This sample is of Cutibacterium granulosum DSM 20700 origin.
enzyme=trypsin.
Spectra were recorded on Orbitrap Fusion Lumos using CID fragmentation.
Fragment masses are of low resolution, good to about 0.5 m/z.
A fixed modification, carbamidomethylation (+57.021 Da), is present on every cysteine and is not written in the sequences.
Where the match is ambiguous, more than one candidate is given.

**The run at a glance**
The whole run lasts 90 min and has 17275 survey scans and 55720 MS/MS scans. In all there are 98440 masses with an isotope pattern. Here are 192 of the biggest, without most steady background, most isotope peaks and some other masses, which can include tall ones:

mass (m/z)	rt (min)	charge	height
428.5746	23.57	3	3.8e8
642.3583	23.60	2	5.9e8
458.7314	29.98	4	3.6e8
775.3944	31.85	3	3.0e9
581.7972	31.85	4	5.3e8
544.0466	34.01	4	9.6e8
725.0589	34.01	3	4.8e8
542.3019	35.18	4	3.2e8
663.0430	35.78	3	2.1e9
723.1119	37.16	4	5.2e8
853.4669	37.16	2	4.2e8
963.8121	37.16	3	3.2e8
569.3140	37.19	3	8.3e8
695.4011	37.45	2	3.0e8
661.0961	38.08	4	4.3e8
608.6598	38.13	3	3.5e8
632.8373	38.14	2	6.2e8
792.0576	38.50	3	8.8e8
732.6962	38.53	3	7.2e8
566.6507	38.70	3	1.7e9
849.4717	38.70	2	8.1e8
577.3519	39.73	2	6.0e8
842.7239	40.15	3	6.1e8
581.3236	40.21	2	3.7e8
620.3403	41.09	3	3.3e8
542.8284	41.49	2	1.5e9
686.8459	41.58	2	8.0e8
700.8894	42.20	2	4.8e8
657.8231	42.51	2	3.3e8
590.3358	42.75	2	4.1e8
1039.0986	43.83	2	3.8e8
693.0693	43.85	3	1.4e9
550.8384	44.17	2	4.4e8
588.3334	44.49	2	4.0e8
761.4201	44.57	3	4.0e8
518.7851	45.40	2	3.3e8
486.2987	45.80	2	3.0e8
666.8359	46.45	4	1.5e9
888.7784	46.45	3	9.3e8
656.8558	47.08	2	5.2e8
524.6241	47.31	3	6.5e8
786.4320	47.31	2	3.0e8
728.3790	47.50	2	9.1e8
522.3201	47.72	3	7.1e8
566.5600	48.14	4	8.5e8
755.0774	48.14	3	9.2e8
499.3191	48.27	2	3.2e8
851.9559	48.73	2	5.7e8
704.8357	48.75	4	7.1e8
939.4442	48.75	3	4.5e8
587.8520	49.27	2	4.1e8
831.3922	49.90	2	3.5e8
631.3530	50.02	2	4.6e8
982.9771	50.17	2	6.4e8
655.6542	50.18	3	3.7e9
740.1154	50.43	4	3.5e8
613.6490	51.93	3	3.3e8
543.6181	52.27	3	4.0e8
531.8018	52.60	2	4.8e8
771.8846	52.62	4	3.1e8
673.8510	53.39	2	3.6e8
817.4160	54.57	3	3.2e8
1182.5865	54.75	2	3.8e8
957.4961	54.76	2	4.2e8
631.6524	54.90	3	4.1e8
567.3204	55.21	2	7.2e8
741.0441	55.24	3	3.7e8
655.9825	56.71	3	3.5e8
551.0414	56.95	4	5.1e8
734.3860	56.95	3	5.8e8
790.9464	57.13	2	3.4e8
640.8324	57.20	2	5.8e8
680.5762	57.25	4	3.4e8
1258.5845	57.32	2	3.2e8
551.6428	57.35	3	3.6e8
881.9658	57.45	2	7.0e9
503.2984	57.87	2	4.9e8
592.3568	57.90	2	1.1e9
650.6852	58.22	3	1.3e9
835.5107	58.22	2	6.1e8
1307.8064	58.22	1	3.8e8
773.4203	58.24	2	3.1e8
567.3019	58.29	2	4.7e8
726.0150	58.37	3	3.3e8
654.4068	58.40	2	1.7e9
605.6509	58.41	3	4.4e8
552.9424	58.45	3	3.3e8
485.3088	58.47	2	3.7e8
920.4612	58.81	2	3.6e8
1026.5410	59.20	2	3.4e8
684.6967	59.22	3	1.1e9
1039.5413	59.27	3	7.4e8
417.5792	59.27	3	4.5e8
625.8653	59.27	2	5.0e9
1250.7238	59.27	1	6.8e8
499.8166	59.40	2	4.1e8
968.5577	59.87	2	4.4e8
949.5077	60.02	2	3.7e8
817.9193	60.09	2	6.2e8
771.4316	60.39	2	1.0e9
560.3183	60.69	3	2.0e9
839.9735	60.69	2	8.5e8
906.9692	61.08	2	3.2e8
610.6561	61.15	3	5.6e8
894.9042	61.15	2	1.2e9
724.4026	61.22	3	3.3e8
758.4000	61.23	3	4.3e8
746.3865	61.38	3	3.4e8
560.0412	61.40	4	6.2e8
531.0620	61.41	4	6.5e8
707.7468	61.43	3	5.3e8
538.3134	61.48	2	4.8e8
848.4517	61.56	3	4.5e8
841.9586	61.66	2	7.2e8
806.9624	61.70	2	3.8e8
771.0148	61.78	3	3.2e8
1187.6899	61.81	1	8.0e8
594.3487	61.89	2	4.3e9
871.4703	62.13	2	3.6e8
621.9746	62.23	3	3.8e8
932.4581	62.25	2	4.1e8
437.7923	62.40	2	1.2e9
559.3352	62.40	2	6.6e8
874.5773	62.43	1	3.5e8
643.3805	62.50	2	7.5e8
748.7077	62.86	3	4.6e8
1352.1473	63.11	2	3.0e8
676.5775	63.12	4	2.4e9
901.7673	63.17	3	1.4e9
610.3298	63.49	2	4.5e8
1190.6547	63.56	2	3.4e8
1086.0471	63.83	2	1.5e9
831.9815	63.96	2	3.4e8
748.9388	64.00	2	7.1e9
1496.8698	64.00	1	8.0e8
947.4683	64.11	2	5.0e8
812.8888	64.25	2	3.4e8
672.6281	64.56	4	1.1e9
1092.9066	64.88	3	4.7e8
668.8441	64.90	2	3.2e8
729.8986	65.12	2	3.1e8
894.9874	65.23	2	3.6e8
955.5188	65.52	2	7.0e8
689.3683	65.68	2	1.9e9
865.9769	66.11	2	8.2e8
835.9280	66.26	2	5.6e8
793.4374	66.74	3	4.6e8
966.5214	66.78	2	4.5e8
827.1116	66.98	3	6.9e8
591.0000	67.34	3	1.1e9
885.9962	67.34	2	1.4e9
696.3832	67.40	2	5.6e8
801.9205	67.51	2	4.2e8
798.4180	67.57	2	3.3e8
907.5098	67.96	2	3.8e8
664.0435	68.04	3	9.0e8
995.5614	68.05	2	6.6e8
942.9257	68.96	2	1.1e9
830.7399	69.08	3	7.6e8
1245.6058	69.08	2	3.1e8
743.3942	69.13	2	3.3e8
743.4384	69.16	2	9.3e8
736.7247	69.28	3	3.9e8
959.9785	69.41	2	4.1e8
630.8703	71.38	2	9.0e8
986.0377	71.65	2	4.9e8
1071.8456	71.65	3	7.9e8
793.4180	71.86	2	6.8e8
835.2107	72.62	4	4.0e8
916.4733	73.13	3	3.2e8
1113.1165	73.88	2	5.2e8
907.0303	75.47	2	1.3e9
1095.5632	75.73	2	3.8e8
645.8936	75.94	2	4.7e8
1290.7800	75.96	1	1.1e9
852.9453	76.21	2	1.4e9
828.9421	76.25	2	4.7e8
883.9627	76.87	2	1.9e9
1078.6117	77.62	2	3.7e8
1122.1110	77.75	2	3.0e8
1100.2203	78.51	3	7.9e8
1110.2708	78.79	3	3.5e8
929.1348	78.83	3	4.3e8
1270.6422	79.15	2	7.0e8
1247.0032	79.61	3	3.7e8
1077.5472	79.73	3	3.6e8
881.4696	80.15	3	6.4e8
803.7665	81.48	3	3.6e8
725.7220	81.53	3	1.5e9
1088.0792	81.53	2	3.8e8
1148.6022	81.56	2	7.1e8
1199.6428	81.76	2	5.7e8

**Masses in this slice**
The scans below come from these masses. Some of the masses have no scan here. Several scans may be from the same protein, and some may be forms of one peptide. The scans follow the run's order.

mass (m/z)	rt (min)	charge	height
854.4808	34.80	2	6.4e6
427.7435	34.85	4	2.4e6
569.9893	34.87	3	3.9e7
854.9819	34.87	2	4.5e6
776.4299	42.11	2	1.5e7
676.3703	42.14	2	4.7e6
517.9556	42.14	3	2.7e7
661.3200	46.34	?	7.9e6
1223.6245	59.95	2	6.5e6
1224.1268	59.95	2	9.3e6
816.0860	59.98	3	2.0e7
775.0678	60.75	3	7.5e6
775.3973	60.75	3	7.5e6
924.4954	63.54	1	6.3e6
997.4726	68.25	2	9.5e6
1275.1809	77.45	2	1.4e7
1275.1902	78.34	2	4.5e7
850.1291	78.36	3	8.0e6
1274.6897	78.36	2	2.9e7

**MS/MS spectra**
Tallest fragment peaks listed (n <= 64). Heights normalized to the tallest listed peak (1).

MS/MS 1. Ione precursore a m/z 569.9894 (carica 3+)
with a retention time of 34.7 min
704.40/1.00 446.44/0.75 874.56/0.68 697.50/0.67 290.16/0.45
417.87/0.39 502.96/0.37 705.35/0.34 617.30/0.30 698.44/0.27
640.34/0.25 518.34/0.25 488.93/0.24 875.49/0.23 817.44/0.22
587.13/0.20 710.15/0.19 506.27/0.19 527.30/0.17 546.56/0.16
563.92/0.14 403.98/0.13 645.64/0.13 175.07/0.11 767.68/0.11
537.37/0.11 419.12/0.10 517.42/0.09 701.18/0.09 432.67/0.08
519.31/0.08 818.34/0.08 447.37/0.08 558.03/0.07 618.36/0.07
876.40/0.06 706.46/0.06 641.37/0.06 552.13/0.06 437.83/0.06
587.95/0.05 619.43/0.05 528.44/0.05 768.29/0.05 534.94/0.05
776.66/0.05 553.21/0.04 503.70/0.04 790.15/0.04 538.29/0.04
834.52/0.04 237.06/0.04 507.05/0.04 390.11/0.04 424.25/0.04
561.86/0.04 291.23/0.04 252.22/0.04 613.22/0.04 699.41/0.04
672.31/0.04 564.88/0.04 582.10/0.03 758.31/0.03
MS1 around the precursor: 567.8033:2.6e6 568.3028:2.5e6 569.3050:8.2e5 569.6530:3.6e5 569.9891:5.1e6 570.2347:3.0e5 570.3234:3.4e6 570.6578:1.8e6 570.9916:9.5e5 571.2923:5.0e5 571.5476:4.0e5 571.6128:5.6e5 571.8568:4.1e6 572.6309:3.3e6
Ion assignments: [(704.40, "y6+"), (446.44, "b9++"), (874.56, "y8+"), (697.50, "b7+"), (290.16, "y2+"), (417.87, "b8++"), (502.96, "b10++"), (705.35, "y6+ isotope"), (617.30, "y5+"), (698.44, "b7+ isotope"), (640.34, "b6+"), (518.34, "y4+"), (875.49, "y8+ isotope"), (817.44, "y7+"), (710.15, "b14++"), (506.27, "y9++"), (527.30, "b5+"), (546.56, "b11++"), (645.64, "b13++"), (175.07, "y1+"), (767.68, "b15++ or y15-H2O++"), (537.37, "b11-H2O++"), (519.31, "y4+ isotope"), (818.34, "y7+ isotope"), (618.36, "y5+ isotope"), (641.37, "b6+ isotope"), (528.44, "b5+ isotope"), (534.94, "y10++"), (776.66, "y15++"), (834.52, "b8+")]
Ranking:
1) RTVAVLGHGISVVEDR (very strong, 99%)

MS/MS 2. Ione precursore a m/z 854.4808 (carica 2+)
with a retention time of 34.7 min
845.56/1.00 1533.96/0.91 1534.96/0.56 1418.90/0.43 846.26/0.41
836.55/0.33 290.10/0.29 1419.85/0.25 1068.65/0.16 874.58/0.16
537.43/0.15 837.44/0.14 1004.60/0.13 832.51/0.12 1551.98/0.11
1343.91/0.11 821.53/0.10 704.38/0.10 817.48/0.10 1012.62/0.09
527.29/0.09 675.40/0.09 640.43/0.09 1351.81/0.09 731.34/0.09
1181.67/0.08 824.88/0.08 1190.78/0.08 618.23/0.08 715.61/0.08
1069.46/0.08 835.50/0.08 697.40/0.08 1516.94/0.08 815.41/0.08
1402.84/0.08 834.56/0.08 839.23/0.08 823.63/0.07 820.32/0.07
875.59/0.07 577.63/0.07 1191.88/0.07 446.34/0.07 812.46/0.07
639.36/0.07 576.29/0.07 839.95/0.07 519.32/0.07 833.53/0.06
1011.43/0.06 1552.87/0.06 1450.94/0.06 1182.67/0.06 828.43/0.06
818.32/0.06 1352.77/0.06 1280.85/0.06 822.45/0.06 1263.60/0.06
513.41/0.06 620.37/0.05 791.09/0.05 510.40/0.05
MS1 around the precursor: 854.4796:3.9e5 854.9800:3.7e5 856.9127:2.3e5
The same neutral mass as scan 1, in a different charge state and at about the same time. Recurring here: that scan's b5+, b6+, b7+, b8+, y2+, y6+ and y7+.
Ion assignments: [(845.56, "parent-H2O++"), (1533.96, "b15+"), (1534.96, "b15+ isotope"), (1418.90, "b14+"), (290.10, "y2+"), (1419.85, "b14+ isotope"), (1068.65, "y10+"), (874.58, "y8+ or b9-NH3+"), (1004.60, "b10+"), (1551.98, "y15+"), (704.38, "y6+"), (817.48, "y7+"), (527.29, "b5+"), (640.43, "b6+"), (1351.81, "y13+"), (1181.67, "y11+"), (1190.78, "b12+"), (1069.46, "y10+ isotope"), (697.40, "b7+"), (1516.94, "b15-NH3+"), (834.56, "b8+"), (1191.88, "b12+ isotope"), (1011.43, "y9+"), (1552.87, "y15+ isotope"), (1450.94, "y14+"), (1182.67, "y11+ isotope"), (818.32, "y7+ isotope"), (1352.77, "y13+ isotope"), (1280.85, "y12+"), (1263.60, "y12-NH3+"), (510.40, "b5-NH3+")]
Ranking:
1) RTVAVLGHGISVVEDR (very strong, 99%)

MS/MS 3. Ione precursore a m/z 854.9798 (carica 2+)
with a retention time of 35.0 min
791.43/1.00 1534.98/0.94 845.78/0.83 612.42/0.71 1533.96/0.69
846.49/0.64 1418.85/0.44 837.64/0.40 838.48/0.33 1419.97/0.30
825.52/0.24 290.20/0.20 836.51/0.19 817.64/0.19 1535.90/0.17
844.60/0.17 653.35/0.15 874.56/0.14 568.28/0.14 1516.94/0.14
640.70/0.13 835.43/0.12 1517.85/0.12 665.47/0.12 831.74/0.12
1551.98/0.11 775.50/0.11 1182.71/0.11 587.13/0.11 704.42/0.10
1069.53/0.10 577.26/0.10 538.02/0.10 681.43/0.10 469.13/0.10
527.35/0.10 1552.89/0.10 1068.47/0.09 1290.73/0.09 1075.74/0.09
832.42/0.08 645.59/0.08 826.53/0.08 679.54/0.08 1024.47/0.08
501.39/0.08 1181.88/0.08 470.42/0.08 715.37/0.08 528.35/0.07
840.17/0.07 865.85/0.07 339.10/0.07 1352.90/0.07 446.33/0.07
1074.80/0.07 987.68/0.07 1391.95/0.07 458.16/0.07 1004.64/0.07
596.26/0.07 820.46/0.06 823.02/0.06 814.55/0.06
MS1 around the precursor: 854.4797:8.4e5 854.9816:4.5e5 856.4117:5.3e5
Ion assignments: [(1534.98, "y15-NH3+"), (845.78, "parent-H2O++"), (612.42, "a6+"), (1533.96, "b15+"), (1418.85, "b14+"), (1419.97, "b14+ isotope"), (290.20, "y2+"), (817.64, "y7+ or b8-NH3+"), (1535.90, "y15-NH3+ isotope"), (874.56, "y8+"), (1516.94, "b15-NH3+"), (640.70, "b6+"), (1517.85, "b15-NH3+ isotope"), (1551.98, "y15+"), (704.42, "y6+"), (527.35, "b5+"), (1552.89, "y15+ isotope"), (1068.47, "y10+"), (645.59, "b13++"), (679.54, "b7-H2O+"), (501.39, "y4-NH3+"), (1181.88, "y11+"), (446.33, "b9++"), (1074.80, "b11-NH3+"), (987.68, "b10-NH3+"), (1004.64, "b10+")]
Ranking:
1) RTVAVLGHGISVVEDR via the M+1 peak (very strong, 99%)

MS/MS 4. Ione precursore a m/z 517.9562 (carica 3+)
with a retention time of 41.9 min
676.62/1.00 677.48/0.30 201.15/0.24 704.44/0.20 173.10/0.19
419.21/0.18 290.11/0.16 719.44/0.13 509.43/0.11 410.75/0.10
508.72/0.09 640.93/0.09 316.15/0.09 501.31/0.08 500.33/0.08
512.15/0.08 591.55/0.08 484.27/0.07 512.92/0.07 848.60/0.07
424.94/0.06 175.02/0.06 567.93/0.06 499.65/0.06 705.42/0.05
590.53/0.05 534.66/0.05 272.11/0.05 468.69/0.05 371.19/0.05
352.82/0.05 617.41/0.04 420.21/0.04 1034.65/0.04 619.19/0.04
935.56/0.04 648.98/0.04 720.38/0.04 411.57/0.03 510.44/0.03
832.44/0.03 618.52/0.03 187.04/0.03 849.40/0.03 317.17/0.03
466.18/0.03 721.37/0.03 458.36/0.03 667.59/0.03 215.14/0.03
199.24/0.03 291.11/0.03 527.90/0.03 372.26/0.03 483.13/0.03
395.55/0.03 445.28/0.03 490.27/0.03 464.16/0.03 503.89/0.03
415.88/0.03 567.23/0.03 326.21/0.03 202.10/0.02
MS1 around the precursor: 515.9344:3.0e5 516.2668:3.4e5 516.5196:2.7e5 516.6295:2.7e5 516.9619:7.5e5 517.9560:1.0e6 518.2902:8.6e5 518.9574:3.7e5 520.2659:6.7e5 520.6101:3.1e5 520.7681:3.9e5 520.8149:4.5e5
Against scan 1, this peptide measures about 156.10 Da lighter. The peaks in common include scan 1's y1+, y2+, y5+ and y6+. Shifted by that mass, divided by the ion's charge: scan 1's b5+ to 371.19 (b4+ here), b6+ to 484.27 (b5+ here), b10++ to 424.94 (b9++ here).
Ion assignments: [(676.62, "y13++"), (201.15, "b2+"), (704.44, "y6+"), (173.10, "a2+"), (419.21, "y3+"), (290.11, "y2+"), (508.72, "b11-H2O++"), (640.93, "y12++"), (501.31, "y4-NH3+"), (500.33, "y4-H2O+"), (591.55, "y11++"), (484.27, "b5+"), (848.60, "b9+"), (424.94, "b9++"), (175.02, "y1+"), (705.42, "y6+ isotope"), (371.19, "b4+"), (617.41, "y5+"), (420.21, "y3+ isotope"), (1034.65, "b11+"), (935.56, "b10+"), (849.40, "b9+ isotope")]
Ranking:
1) TVAVLGHGISVVEDR (very strong, 99%)

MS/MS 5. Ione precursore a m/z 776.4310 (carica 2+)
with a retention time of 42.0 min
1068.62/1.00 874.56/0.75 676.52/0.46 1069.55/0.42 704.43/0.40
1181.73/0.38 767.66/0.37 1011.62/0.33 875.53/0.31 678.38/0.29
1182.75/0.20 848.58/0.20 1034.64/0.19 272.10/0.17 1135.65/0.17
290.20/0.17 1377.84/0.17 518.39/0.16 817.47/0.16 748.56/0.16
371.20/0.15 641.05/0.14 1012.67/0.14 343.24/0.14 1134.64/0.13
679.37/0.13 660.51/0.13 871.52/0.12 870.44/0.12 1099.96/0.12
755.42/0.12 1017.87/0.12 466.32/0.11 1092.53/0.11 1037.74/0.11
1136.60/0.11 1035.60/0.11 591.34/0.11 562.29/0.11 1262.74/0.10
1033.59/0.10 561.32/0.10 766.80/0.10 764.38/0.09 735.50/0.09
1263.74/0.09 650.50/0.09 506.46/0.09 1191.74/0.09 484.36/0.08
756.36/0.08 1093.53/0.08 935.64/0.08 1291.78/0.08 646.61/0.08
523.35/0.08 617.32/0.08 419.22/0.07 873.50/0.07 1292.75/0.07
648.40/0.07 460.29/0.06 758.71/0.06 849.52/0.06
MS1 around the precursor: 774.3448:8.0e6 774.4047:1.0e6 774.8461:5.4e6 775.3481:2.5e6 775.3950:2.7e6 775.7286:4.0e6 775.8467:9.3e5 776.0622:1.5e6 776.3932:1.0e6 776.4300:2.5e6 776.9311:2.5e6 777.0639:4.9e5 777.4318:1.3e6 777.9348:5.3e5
Same neutral mass as scan 4, in a different charge state and at about the same time. Shared peaks include that scan's b11+, y2+, y3+, y5+, y6+, y11++, y12++ and y13++.
Ion assignments: [(1068.62, "y10+"), (874.56, "y8+"), (676.52, "y13++"), (1069.55, "y10+ isotope"), (704.43, "y6+"), (1181.73, "y11+"), (767.66, "parent-H2O++"), (1011.62, "y9+"), (875.53, "y8+ isotope"), (678.38, "b7+"), (1182.75, "y11+ isotope"), (848.58, "b9+"), (1034.64, "b11+"), (272.10, "b3+"), (290.20, "y2+"), (1377.84, "b14+"), (518.39, "y4+"), (817.47, "y7+"), (371.20, "b4+"), (641.05, "y12++"), (1012.67, "y9+ isotope"), (343.24, "a4+"), (679.37, "b7+ isotope"), (660.51, "b7-H2O+"), (466.32, "b5-H2O+"), (1035.60, "b11+ isotope"), (591.34, "y11++"), (1262.74, "b13+"), (735.50, "b8+"), (650.50, "a7+"), (506.46, "y9++"), (484.36, "b5+"), (935.64, "b10+"), (523.35, "b6-H2O+"), (617.32, "y5+"), (419.22, "y3+"), (849.52, "b9+ isotope")]
Ranking:
1) TVAVLGHGISVVEDR (very strong, 99%)

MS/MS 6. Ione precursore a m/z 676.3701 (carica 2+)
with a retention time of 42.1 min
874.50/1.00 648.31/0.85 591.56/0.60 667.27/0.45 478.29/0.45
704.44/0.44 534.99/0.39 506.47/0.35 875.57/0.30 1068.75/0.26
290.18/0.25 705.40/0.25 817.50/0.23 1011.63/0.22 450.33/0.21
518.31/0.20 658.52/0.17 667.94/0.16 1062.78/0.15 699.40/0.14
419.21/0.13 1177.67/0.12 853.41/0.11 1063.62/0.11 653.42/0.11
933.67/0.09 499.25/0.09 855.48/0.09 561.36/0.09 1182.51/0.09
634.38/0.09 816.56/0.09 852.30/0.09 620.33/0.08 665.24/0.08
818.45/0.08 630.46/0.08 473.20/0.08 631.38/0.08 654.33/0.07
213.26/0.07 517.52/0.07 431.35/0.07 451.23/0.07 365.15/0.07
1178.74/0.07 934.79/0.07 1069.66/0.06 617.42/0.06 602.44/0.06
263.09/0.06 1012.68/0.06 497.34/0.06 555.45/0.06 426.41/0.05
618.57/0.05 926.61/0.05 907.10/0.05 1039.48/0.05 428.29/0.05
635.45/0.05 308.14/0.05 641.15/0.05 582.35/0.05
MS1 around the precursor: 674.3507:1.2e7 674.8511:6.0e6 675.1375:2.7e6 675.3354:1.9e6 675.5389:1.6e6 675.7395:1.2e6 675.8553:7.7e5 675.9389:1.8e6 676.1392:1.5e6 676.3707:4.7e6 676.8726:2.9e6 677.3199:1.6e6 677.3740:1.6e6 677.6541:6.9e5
Against scan 4, the neutral mass is about 200.12 Da lighter. The two peak together, so the shorter may have broken off the longer in the ion source. Shared peaks include scan 4's y2+, y3+, y5+, y6+ and y11++. Moved by the same mass: that scan's b9+ to 648.31 (b7+ here).
Ion assignments: [(874.50, "y8+"), (648.31, "b7+"), (591.56, "y11++"), (667.27, "parent-H2O++"), (478.29, "b5+"), (704.44, "y6+"), (534.99, "y10++"), (506.47, "y9++"), (875.57, "y8+ isotope"), (290.18, "y2+"), (705.40, "y6+ isotope"), (817.50, "y7+"), (1011.63, "y9+"), (450.33, "a5+"), (518.31, "y4+"), (1062.78, "b11+"), (419.21, "y3+"), (1177.67, "b12+"), (1063.62, "b11+ isotope"), (933.67, "b10+"), (816.56, "b9-H2O+"), (818.45, "y7+ isotope"), (630.46, "b7-H2O+"), (1178.74, "b12+ isotope"), (934.79, "b10+ isotope"), (617.42, "y5+"), (1012.68, "y9+ isotope"), (497.34, "y9-H2O++"), (582.35, "y11-H2O++")]
Ranking:
1) AVLGHGISVVEDR (very strong, 99%)

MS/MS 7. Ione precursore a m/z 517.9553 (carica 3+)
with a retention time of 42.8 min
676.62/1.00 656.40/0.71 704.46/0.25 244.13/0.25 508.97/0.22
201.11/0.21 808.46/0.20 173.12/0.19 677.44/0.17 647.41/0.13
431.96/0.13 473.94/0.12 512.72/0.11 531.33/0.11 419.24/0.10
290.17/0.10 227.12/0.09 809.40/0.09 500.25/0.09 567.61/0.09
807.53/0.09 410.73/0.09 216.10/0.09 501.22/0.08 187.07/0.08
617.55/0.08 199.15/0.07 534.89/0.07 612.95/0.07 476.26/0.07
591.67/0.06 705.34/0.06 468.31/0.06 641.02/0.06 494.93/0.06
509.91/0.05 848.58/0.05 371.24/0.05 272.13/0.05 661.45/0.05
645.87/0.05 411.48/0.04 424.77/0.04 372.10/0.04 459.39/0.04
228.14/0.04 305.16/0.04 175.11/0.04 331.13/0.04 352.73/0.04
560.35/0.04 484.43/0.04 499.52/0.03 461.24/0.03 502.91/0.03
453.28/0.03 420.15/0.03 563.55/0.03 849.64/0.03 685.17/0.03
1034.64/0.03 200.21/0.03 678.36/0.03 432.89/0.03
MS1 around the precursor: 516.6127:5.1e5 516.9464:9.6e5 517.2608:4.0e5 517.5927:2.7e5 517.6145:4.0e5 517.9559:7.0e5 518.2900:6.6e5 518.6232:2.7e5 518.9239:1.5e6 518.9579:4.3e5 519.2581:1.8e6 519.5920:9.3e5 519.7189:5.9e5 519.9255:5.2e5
Same precursor as scan 4. Shared peaks include that scan's b11+, y1+, y2+, y3+, y5+, y6+, y12++ and y13++.
Ion assignments: [(676.62, "y13++"), (704.46, "y6+"), (244.13, "a3+"), (508.97, "b11-H2O++"), (201.11, "b2+"), (173.12, "a2+"), (419.24, "y3+"), (290.17, "y2+"), (500.25, "y4-H2O+"), (567.61, "b12++"), (617.55, "y5+"), (534.89, "y10++"), (705.34, "y6+ isotope"), (468.31, "b10++"), (641.02, "y12++"), (848.58, "b9+"), (371.24, "b4+"), (424.77, "b9++"), (175.11, "y1+"), (484.43, "b5+"), (420.15, "y3+ isotope"), (849.64, "b9+ isotope"), (1034.64, "b11+")]
Ranking:
1) TVAVLGHGISVVEDR (very strong, 99%)

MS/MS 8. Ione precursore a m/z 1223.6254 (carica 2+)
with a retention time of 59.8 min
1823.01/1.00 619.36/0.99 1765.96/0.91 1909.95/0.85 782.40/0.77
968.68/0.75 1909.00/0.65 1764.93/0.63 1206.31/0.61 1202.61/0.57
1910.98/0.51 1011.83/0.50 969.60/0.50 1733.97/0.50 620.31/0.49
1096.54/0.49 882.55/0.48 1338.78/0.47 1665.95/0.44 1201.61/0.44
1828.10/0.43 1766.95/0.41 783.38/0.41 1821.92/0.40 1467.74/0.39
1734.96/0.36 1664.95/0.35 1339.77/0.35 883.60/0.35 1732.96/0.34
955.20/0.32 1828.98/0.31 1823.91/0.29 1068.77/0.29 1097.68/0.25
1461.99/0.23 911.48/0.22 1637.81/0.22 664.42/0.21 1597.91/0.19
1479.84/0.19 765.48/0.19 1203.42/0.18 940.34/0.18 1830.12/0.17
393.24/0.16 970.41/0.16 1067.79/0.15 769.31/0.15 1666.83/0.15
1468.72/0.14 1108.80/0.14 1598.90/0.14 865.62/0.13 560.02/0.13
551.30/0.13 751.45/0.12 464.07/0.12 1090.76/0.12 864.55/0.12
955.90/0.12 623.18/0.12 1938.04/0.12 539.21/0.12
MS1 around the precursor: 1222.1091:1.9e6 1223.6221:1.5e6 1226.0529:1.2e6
Ion assignments: [(619.36, "y5+"), (1909.95, "y16+ isotope"), (782.40, "y6+"), (968.68, "y7+"), (1909.00, "y16+"), (1764.93, "y14+"), (1011.83, "y17++"), (969.60, "y7+ isotope"), (620.31, "y5+ isotope"), (1096.54, "y8+"), (1338.78, "y10+"), (1665.95, "b15+ isotope"), (1828.10, "b16+"), (783.38, "y6+ isotope"), (1821.92, "y15+"), (1467.74, "y11+"), (1664.95, "b15+"), (1339.77, "y10+ isotope"), (955.20, "y16++"), (1828.98, "b16+ isotope"), (1097.68, "y8+ isotope"), (911.48, "y15++"), (664.42, "b7-H2O+"), (765.48, "y6-NH3+"), (393.24, "y3+"), (1468.72, "y11+ isotope"), (1108.80, "b11+"), (751.45, "a8+"), (1090.76, "b11-H2O+")]
Ranking:
1) TPLIISGPAEENKQWYPEFAR (very strong, 99%)

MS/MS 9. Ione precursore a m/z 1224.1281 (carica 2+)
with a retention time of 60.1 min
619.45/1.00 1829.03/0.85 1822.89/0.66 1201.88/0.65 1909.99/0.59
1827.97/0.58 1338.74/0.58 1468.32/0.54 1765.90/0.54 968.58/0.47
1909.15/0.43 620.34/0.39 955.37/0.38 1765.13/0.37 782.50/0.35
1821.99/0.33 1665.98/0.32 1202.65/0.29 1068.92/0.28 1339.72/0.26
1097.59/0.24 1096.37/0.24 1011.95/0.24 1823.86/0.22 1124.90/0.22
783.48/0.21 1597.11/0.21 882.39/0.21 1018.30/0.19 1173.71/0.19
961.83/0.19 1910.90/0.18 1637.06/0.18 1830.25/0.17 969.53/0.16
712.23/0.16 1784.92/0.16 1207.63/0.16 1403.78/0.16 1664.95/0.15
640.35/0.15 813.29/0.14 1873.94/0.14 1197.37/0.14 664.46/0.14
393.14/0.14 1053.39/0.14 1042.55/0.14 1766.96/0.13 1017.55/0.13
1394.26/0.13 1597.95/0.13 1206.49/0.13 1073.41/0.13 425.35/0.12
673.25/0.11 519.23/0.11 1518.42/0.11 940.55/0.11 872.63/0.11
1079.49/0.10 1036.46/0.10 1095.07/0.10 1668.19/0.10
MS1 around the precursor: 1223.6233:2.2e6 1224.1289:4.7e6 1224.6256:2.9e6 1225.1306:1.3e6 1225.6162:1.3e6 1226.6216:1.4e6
Against scan 8, this peptide measures about 1.01 Da heavier. Shared peaks include scan 8's y5+, y6+, y7+ and y16++.
Ion assignments: [(619.45, "y5+"), (1829.03, "b16+"), (1822.89, "y15+"), (1909.99, "y16+"), (1765.90, "y14+"), (968.58, "y7+"), (620.34, "y5+ isotope"), (955.37, "y16++"), (782.50, "y6+"), (1665.98, "b15+"), (1068.92, "y18++"), (1339.72, "y10+"), (1823.86, "y15+ isotope"), (783.48, "y6+ isotope"), (1173.71, "y20++"), (1910.90, "y16+ isotope"), (969.53, "y7+ isotope"), (1207.63, "y9-NH3+"), (664.46, "b7-H2O+"), (1766.96, "y14+ isotope"), (425.35, "b4+")]
Ranking:
1) TPLIISGPAEEN[+0.9840]KQWYPEFAR (weak, 60%)
2) TPLIISGPAEENKQ[+0.9840]WYPEFAR (very weak, 25%)

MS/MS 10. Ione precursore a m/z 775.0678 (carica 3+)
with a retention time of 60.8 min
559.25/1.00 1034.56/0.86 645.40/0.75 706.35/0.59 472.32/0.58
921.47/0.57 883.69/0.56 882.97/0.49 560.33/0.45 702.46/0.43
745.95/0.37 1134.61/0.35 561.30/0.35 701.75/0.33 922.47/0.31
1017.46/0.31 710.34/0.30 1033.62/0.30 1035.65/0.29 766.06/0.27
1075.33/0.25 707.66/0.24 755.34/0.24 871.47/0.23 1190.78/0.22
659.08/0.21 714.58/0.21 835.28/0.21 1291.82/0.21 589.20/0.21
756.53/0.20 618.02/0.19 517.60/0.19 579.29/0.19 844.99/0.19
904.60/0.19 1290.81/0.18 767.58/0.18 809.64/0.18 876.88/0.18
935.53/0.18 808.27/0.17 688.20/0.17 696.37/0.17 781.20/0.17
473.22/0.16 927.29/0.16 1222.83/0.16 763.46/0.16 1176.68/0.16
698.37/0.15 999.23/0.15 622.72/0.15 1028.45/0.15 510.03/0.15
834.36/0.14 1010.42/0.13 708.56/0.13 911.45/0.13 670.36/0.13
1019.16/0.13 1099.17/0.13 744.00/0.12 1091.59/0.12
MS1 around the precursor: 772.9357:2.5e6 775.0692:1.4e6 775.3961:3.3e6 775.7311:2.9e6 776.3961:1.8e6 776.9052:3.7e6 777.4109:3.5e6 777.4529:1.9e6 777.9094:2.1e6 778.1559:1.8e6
Ion assignments: [(559.25, "y5+"), (1034.56, "y9+"), (645.40, "b12++"), (706.35, "y6+"), (472.32, "y4+"), (921.47, "y8+"), (882.97, "b16++"), (560.33, "y5+ isotope"), (701.75, "b13++"), (922.47, "y8+ isotope"), (1035.65, "y9+ isotope"), (1075.33, "b20++"), (589.20, "b11++ or b16+++"), (809.64, "b15++"), (473.22, "y4+ isotope"), (1176.68, "b11+"), (510.03, "b9++"), (834.36, "y7+")]
Ranking:
1) VHHFLGLDVSAILSQM[+15.9949]SPAER (very strong, 99%)

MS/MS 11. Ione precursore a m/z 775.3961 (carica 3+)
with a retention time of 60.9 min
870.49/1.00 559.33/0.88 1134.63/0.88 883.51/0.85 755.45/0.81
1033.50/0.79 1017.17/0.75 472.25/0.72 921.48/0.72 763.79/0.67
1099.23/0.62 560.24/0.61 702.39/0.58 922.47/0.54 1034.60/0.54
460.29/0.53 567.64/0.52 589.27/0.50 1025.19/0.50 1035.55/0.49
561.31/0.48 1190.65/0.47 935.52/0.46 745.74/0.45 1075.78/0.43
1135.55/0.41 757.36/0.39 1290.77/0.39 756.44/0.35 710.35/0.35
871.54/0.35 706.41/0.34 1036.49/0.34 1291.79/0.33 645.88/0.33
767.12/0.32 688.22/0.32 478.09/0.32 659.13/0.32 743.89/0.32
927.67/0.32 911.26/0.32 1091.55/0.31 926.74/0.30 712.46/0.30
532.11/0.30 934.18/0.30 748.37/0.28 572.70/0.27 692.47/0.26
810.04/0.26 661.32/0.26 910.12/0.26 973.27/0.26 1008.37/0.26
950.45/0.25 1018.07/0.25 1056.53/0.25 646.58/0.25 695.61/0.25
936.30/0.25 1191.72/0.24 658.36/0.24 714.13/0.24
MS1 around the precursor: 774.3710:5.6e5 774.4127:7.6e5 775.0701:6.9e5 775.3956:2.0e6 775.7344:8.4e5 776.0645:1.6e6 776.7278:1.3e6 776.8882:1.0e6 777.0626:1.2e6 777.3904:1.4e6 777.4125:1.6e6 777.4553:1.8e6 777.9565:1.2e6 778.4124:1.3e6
Ion assignments: nothing assigned
Ranking: no reliable match

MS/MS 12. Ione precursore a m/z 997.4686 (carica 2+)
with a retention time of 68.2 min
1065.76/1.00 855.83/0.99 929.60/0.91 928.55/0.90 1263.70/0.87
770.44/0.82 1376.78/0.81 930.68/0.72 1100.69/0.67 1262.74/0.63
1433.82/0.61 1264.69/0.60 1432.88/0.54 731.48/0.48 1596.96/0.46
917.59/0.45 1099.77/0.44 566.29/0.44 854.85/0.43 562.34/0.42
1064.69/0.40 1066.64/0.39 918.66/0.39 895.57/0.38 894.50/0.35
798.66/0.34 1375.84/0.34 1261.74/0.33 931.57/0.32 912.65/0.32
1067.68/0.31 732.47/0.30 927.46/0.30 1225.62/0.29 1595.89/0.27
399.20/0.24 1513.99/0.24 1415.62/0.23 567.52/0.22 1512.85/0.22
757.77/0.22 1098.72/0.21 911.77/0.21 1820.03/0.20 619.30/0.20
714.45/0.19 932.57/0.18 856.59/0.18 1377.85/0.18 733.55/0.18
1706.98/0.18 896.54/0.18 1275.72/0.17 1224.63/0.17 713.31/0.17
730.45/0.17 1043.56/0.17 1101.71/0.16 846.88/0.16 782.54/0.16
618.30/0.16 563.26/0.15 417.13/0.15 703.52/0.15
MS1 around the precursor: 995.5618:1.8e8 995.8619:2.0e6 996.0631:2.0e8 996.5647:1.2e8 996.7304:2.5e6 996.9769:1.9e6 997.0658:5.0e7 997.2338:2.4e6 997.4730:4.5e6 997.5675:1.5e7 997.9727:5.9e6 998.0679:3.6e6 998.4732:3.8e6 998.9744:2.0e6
Ion assignments: [(1263.70, "b12-H2O+"), (770.44, "y6+"), (1264.69, "b12-H2O+ isotope"), (1432.88, "y12+"), (917.59, "y7+"), (566.29, "y4+"), (854.85, "y14++"), (562.34, "b5+"), (798.66, "y13++"), (1375.84, "y11+"), (1595.89, "y13+"), (399.20, "b4+"), (1415.62, "y12-NH3+"), (1820.03, "b16+"), (619.30, "b6+"), (1706.98, "b15+"), (1224.63, "b11+"), (713.31, "y5+"), (563.26, "b5+ isotope")]
Ranking:
1) ADVIYGTNNEFGFDYLR (very strong, 99%)

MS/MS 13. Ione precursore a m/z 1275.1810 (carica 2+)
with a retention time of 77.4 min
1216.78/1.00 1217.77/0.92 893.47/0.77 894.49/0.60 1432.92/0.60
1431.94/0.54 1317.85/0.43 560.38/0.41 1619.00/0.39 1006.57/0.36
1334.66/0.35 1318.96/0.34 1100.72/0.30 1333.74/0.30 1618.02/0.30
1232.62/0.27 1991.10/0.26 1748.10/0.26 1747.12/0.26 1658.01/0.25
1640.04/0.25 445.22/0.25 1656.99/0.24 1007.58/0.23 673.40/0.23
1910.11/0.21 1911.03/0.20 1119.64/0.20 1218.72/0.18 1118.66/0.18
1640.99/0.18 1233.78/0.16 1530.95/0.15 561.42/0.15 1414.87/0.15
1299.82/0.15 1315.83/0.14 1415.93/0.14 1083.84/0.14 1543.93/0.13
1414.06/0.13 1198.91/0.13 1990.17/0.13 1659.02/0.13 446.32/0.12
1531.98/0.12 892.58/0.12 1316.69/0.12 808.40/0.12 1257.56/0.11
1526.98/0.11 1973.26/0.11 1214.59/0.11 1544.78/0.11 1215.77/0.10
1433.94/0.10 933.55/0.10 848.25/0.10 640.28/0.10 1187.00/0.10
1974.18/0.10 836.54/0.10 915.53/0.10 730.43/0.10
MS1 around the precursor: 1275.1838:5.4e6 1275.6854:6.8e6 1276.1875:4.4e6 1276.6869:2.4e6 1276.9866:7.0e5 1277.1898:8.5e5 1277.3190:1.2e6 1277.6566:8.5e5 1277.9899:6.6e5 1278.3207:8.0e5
Ion assignments: [(1216.78, "y11+"), (1217.77, "y11+ isotope"), (893.47, "y8+"), (1432.92, "y13+ isotope"), (1431.94, "y13+"), (1317.85, "y12+"), (560.38, "y5+"), (1006.57, "y9+"), (1318.96, "y12+ isotope"), (1100.72, "b10-H2O+"), (1333.74, "b12+"), (1618.02, "y15+"), (1232.62, "b11+"), (1748.10, "y16+ isotope"), (1747.12, "y16+"), (1658.01, "b15+ isotope"), (1640.04, "b15-NH3+"), (445.22, "y4+"), (1656.99, "b15+"), (1007.58, "y9+ isotope"), (673.40, "y6+"), (1910.11, "y17+"), (1911.03, "y17+ isotope"), (1119.64, "y10+"), (1118.66, "b10+"), (1640.99, "b15-NH3+ isotope"), (1233.78, "b11+ isotope"), (1530.95, "y14+"), (561.42, "y5+ isotope"), (1414.87, "y13-NH3+"), (1299.82, "y12-H2O+"), (1315.83, "b12-H2O+"), (1415.93, "y13-NH3+ isotope"), (1543.93, "b14+"), (1990.17, "b18+"), (1531.98, "y14+ isotope"), (1526.98, "b14-NH3+"), (1214.59, "b11-H2O+"), (1544.78, "b14+ isotope"), (640.28, "b6+"), (836.54, "y7+"), (915.53, "b8-NH3+")]
Ranking:
1) LGIENLYESVNTPLIGYLN[+0.9840]NAIK (weak, 50%)
2) LGIENLYESVNTPLIGYLNN[+0.9840]AIK (weak, 40%)
These differ only in where the modification sits.

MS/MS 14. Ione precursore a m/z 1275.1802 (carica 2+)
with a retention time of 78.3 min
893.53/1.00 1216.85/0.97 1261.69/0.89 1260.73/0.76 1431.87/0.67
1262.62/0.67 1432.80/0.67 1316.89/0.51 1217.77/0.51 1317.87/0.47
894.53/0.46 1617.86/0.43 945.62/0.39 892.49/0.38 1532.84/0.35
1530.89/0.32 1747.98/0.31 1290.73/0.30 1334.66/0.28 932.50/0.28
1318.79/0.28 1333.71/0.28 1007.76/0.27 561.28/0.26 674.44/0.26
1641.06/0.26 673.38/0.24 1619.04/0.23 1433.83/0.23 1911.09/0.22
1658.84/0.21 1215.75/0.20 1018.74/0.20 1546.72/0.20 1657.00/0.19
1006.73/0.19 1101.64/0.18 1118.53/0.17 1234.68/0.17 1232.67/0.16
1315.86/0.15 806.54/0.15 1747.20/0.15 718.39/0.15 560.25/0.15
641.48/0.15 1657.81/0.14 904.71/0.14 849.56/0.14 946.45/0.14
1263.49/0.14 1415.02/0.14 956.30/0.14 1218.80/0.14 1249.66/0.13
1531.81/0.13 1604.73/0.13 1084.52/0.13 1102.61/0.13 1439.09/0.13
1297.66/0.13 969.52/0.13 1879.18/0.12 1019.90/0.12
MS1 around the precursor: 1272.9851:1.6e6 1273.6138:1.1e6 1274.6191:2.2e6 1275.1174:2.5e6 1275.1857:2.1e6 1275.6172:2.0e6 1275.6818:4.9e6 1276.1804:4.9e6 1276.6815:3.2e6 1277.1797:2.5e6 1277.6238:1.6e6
Ion assignments: [(893.53, "y8+"), (1216.85, "y11+"), (1431.87, "y13+"), (1432.80, "y13+ isotope"), (1217.77, "y11+ isotope"), (894.53, "y8+ isotope"), (1617.86, "y15+"), (1530.89, "y14+"), (1334.66, "b12+ isotope"), (932.50, "b8+"), (1333.71, "b12+"), (673.38, "y6+"), (1619.04, "y15+ isotope"), (1657.00, "b15+"), (1006.73, "y9+"), (1101.64, "b10-NH3+ or y10-H2O+"), (1118.53, "b10+"), (1232.67, "b11+"), (560.25, "y5+"), (1657.81, "b15+ isotope"), (1531.81, "y14+ isotope")]
Ranking:
1) LGIENLYESVNTPLIGYLNN[+0.9840]AIK (weak, 50%)
2) LGIENLYESVNTPLIGYLN[+0.9840]NAIK (weak, 45%)
These differ only in where the modification sits.

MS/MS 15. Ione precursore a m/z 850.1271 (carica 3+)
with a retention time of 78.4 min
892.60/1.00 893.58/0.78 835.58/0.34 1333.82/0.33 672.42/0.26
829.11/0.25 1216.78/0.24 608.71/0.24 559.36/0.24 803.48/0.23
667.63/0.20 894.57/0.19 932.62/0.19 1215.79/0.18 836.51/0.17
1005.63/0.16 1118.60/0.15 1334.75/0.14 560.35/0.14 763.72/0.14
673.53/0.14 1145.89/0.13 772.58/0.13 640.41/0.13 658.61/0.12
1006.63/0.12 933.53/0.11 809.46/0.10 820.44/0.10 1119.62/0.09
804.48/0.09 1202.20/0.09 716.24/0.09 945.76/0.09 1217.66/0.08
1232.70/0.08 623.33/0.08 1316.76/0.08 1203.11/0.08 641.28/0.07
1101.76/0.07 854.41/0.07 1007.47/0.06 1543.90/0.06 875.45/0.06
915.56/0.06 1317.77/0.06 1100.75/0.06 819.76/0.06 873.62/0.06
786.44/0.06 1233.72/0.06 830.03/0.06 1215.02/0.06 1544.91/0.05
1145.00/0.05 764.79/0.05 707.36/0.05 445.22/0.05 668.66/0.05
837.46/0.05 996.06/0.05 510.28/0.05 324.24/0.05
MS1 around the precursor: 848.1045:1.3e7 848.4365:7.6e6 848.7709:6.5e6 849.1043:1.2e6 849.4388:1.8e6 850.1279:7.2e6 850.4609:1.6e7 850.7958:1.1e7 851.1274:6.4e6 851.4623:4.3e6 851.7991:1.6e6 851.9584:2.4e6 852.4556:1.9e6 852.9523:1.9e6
Ion assignments: [(892.60, "y8+"), (835.58, "y7+"), (1333.82, "b12+"), (672.42, "y6+"), (829.11, "b15++"), (608.71, "y11++"), (559.36, "y5+"), (803.48, "b7+"), (667.63, "b12++"), (932.62, "b8+"), (1215.79, "y11+"), (836.51, "y7+ isotope"), (1005.63, "y9+"), (1118.60, "b10+"), (1334.75, "b12+ isotope"), (763.72, "b14-H2O++"), (673.53, "y6+ isotope"), (772.58, "b14++"), (640.41, "b6+"), (1006.63, "y9+ isotope"), (933.53, "b8+ isotope"), (1119.62, "b10+ isotope"), (804.48, "b7+ isotope"), (716.24, "y13++ or b13++"), (1232.70, "b11+"), (623.33, "b6-NH3+"), (1316.76, "y12+"), (1543.90, "b14+"), (875.45, "y8-NH3+"), (915.56, "b8-NH3+"), (1317.77, "y12+ isotope"), (873.62, "y16++"), (786.44, "b7-NH3+"), (1233.72, "b11+ isotope"), (1544.91, "b14+ isotope"), (445.22, "y4+")]
Ranking:
1) LGIENLYESVNTPLIGYLNNAIK (very strong, 99%)

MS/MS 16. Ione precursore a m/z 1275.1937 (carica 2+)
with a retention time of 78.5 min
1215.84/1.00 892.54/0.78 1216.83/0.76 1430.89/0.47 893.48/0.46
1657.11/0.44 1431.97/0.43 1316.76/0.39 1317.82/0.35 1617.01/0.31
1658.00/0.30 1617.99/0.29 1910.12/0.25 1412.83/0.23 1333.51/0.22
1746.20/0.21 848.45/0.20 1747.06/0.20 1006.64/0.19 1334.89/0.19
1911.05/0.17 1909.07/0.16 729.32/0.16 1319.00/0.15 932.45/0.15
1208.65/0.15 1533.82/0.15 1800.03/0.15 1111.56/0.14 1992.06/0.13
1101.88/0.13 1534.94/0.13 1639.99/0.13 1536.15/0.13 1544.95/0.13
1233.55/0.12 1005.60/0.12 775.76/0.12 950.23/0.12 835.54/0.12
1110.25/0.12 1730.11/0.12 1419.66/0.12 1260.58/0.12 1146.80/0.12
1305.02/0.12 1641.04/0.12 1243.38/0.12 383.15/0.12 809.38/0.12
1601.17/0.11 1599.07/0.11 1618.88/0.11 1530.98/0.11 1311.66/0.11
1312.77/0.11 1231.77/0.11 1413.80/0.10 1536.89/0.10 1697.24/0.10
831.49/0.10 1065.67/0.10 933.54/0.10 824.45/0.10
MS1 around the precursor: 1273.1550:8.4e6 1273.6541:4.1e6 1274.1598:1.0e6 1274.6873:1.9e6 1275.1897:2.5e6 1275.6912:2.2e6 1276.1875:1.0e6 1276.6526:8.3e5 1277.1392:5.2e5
Compared with scan 15, the neutral mass is about 1.01 Da heavier. Recurring here: that scan's b8+, y7+, y8+, y9+, y11+ and y12+.
Ion assignments: [(1215.84, "y11+"), (892.54, "y8+"), (1216.83, "y11+ isotope"), (893.48, "y8+ isotope"), (1316.76, "y12+"), (1317.82, "y12+ isotope"), (1910.12, "y17+"), (1334.89, "b12+"), (1911.05, "y17+ isotope"), (932.45, "b8+"), (1101.88, "y10-NH3+ or b10-NH3+"), (1639.99, "b15-H2O+"), (1544.95, "b14+"), (1233.55, "b11+"), (1005.60, "y9+"), (835.54, "y7+"), (1730.11, "y16-NH3+"), (1641.04, "b15-H2O+ isotope"), (1530.98, "y14+"), (933.54, "b8+ isotope")]
Ranking:
1) LGIENLYESVN[+0.9840]TPLIGYLNNAIK (moderate, 70%)
2) LGIEN[+0.9840]LYESVNTPLIGYLNNAIK (very weak, 20%)

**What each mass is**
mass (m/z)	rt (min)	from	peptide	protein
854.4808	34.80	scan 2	RTVAVLGHGISVVEDR	secA
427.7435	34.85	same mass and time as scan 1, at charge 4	RTVAVLGHGISVVEDR	secA
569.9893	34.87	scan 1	RTVAVLGHGISVVEDR	secA
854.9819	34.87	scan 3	RTVAVLGHGISVVEDR via the M+1 peak	secA
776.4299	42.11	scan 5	TVAVLGHGISVVEDR	secA
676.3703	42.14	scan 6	AVLGHGISVVEDR	secA
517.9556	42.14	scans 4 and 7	TVAVLGHGISVVEDR	secA
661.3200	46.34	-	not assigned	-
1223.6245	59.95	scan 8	TPLIISGPAEENKQWYPEFAR	secA
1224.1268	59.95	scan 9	TPLIISGPAEEN[+0.9840]KQWYPEFAR (uncertain)	secA
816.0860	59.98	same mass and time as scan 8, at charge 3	TPLIISGPAEENKQWYPEFAR	secA
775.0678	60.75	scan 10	VHHFLGLDVSAILSQM[+15.9949]SPAER	secA
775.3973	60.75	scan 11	not assigned	-
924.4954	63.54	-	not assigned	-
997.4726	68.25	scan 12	ADVIYGTNNEFGFDYLR	secA
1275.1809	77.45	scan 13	LGIENLYESVNTPLIGYLN[+0.9840]NAIK (site uncertain)	secA
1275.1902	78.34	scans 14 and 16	LGIENLYESVN[+0.9840]TPLIGYLNNAIK (uncertain)	secA
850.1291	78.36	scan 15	LGIENLYESVNTPLIGYLNNAIK	secA
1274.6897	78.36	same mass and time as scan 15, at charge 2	LGIENLYESVNTPLIGYLNNAIK	secA

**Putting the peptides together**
- Scans 1, 2, 3, 4, 5, 6, 7, 8, 9, 10, 12, 13, 14, 15 and 16: 7 peptides of Protein translocase subunit SecA (secA, U1GM93). These scans cover residues 144-164, 170-186, 219-239 and 257-295 of its 913 residues.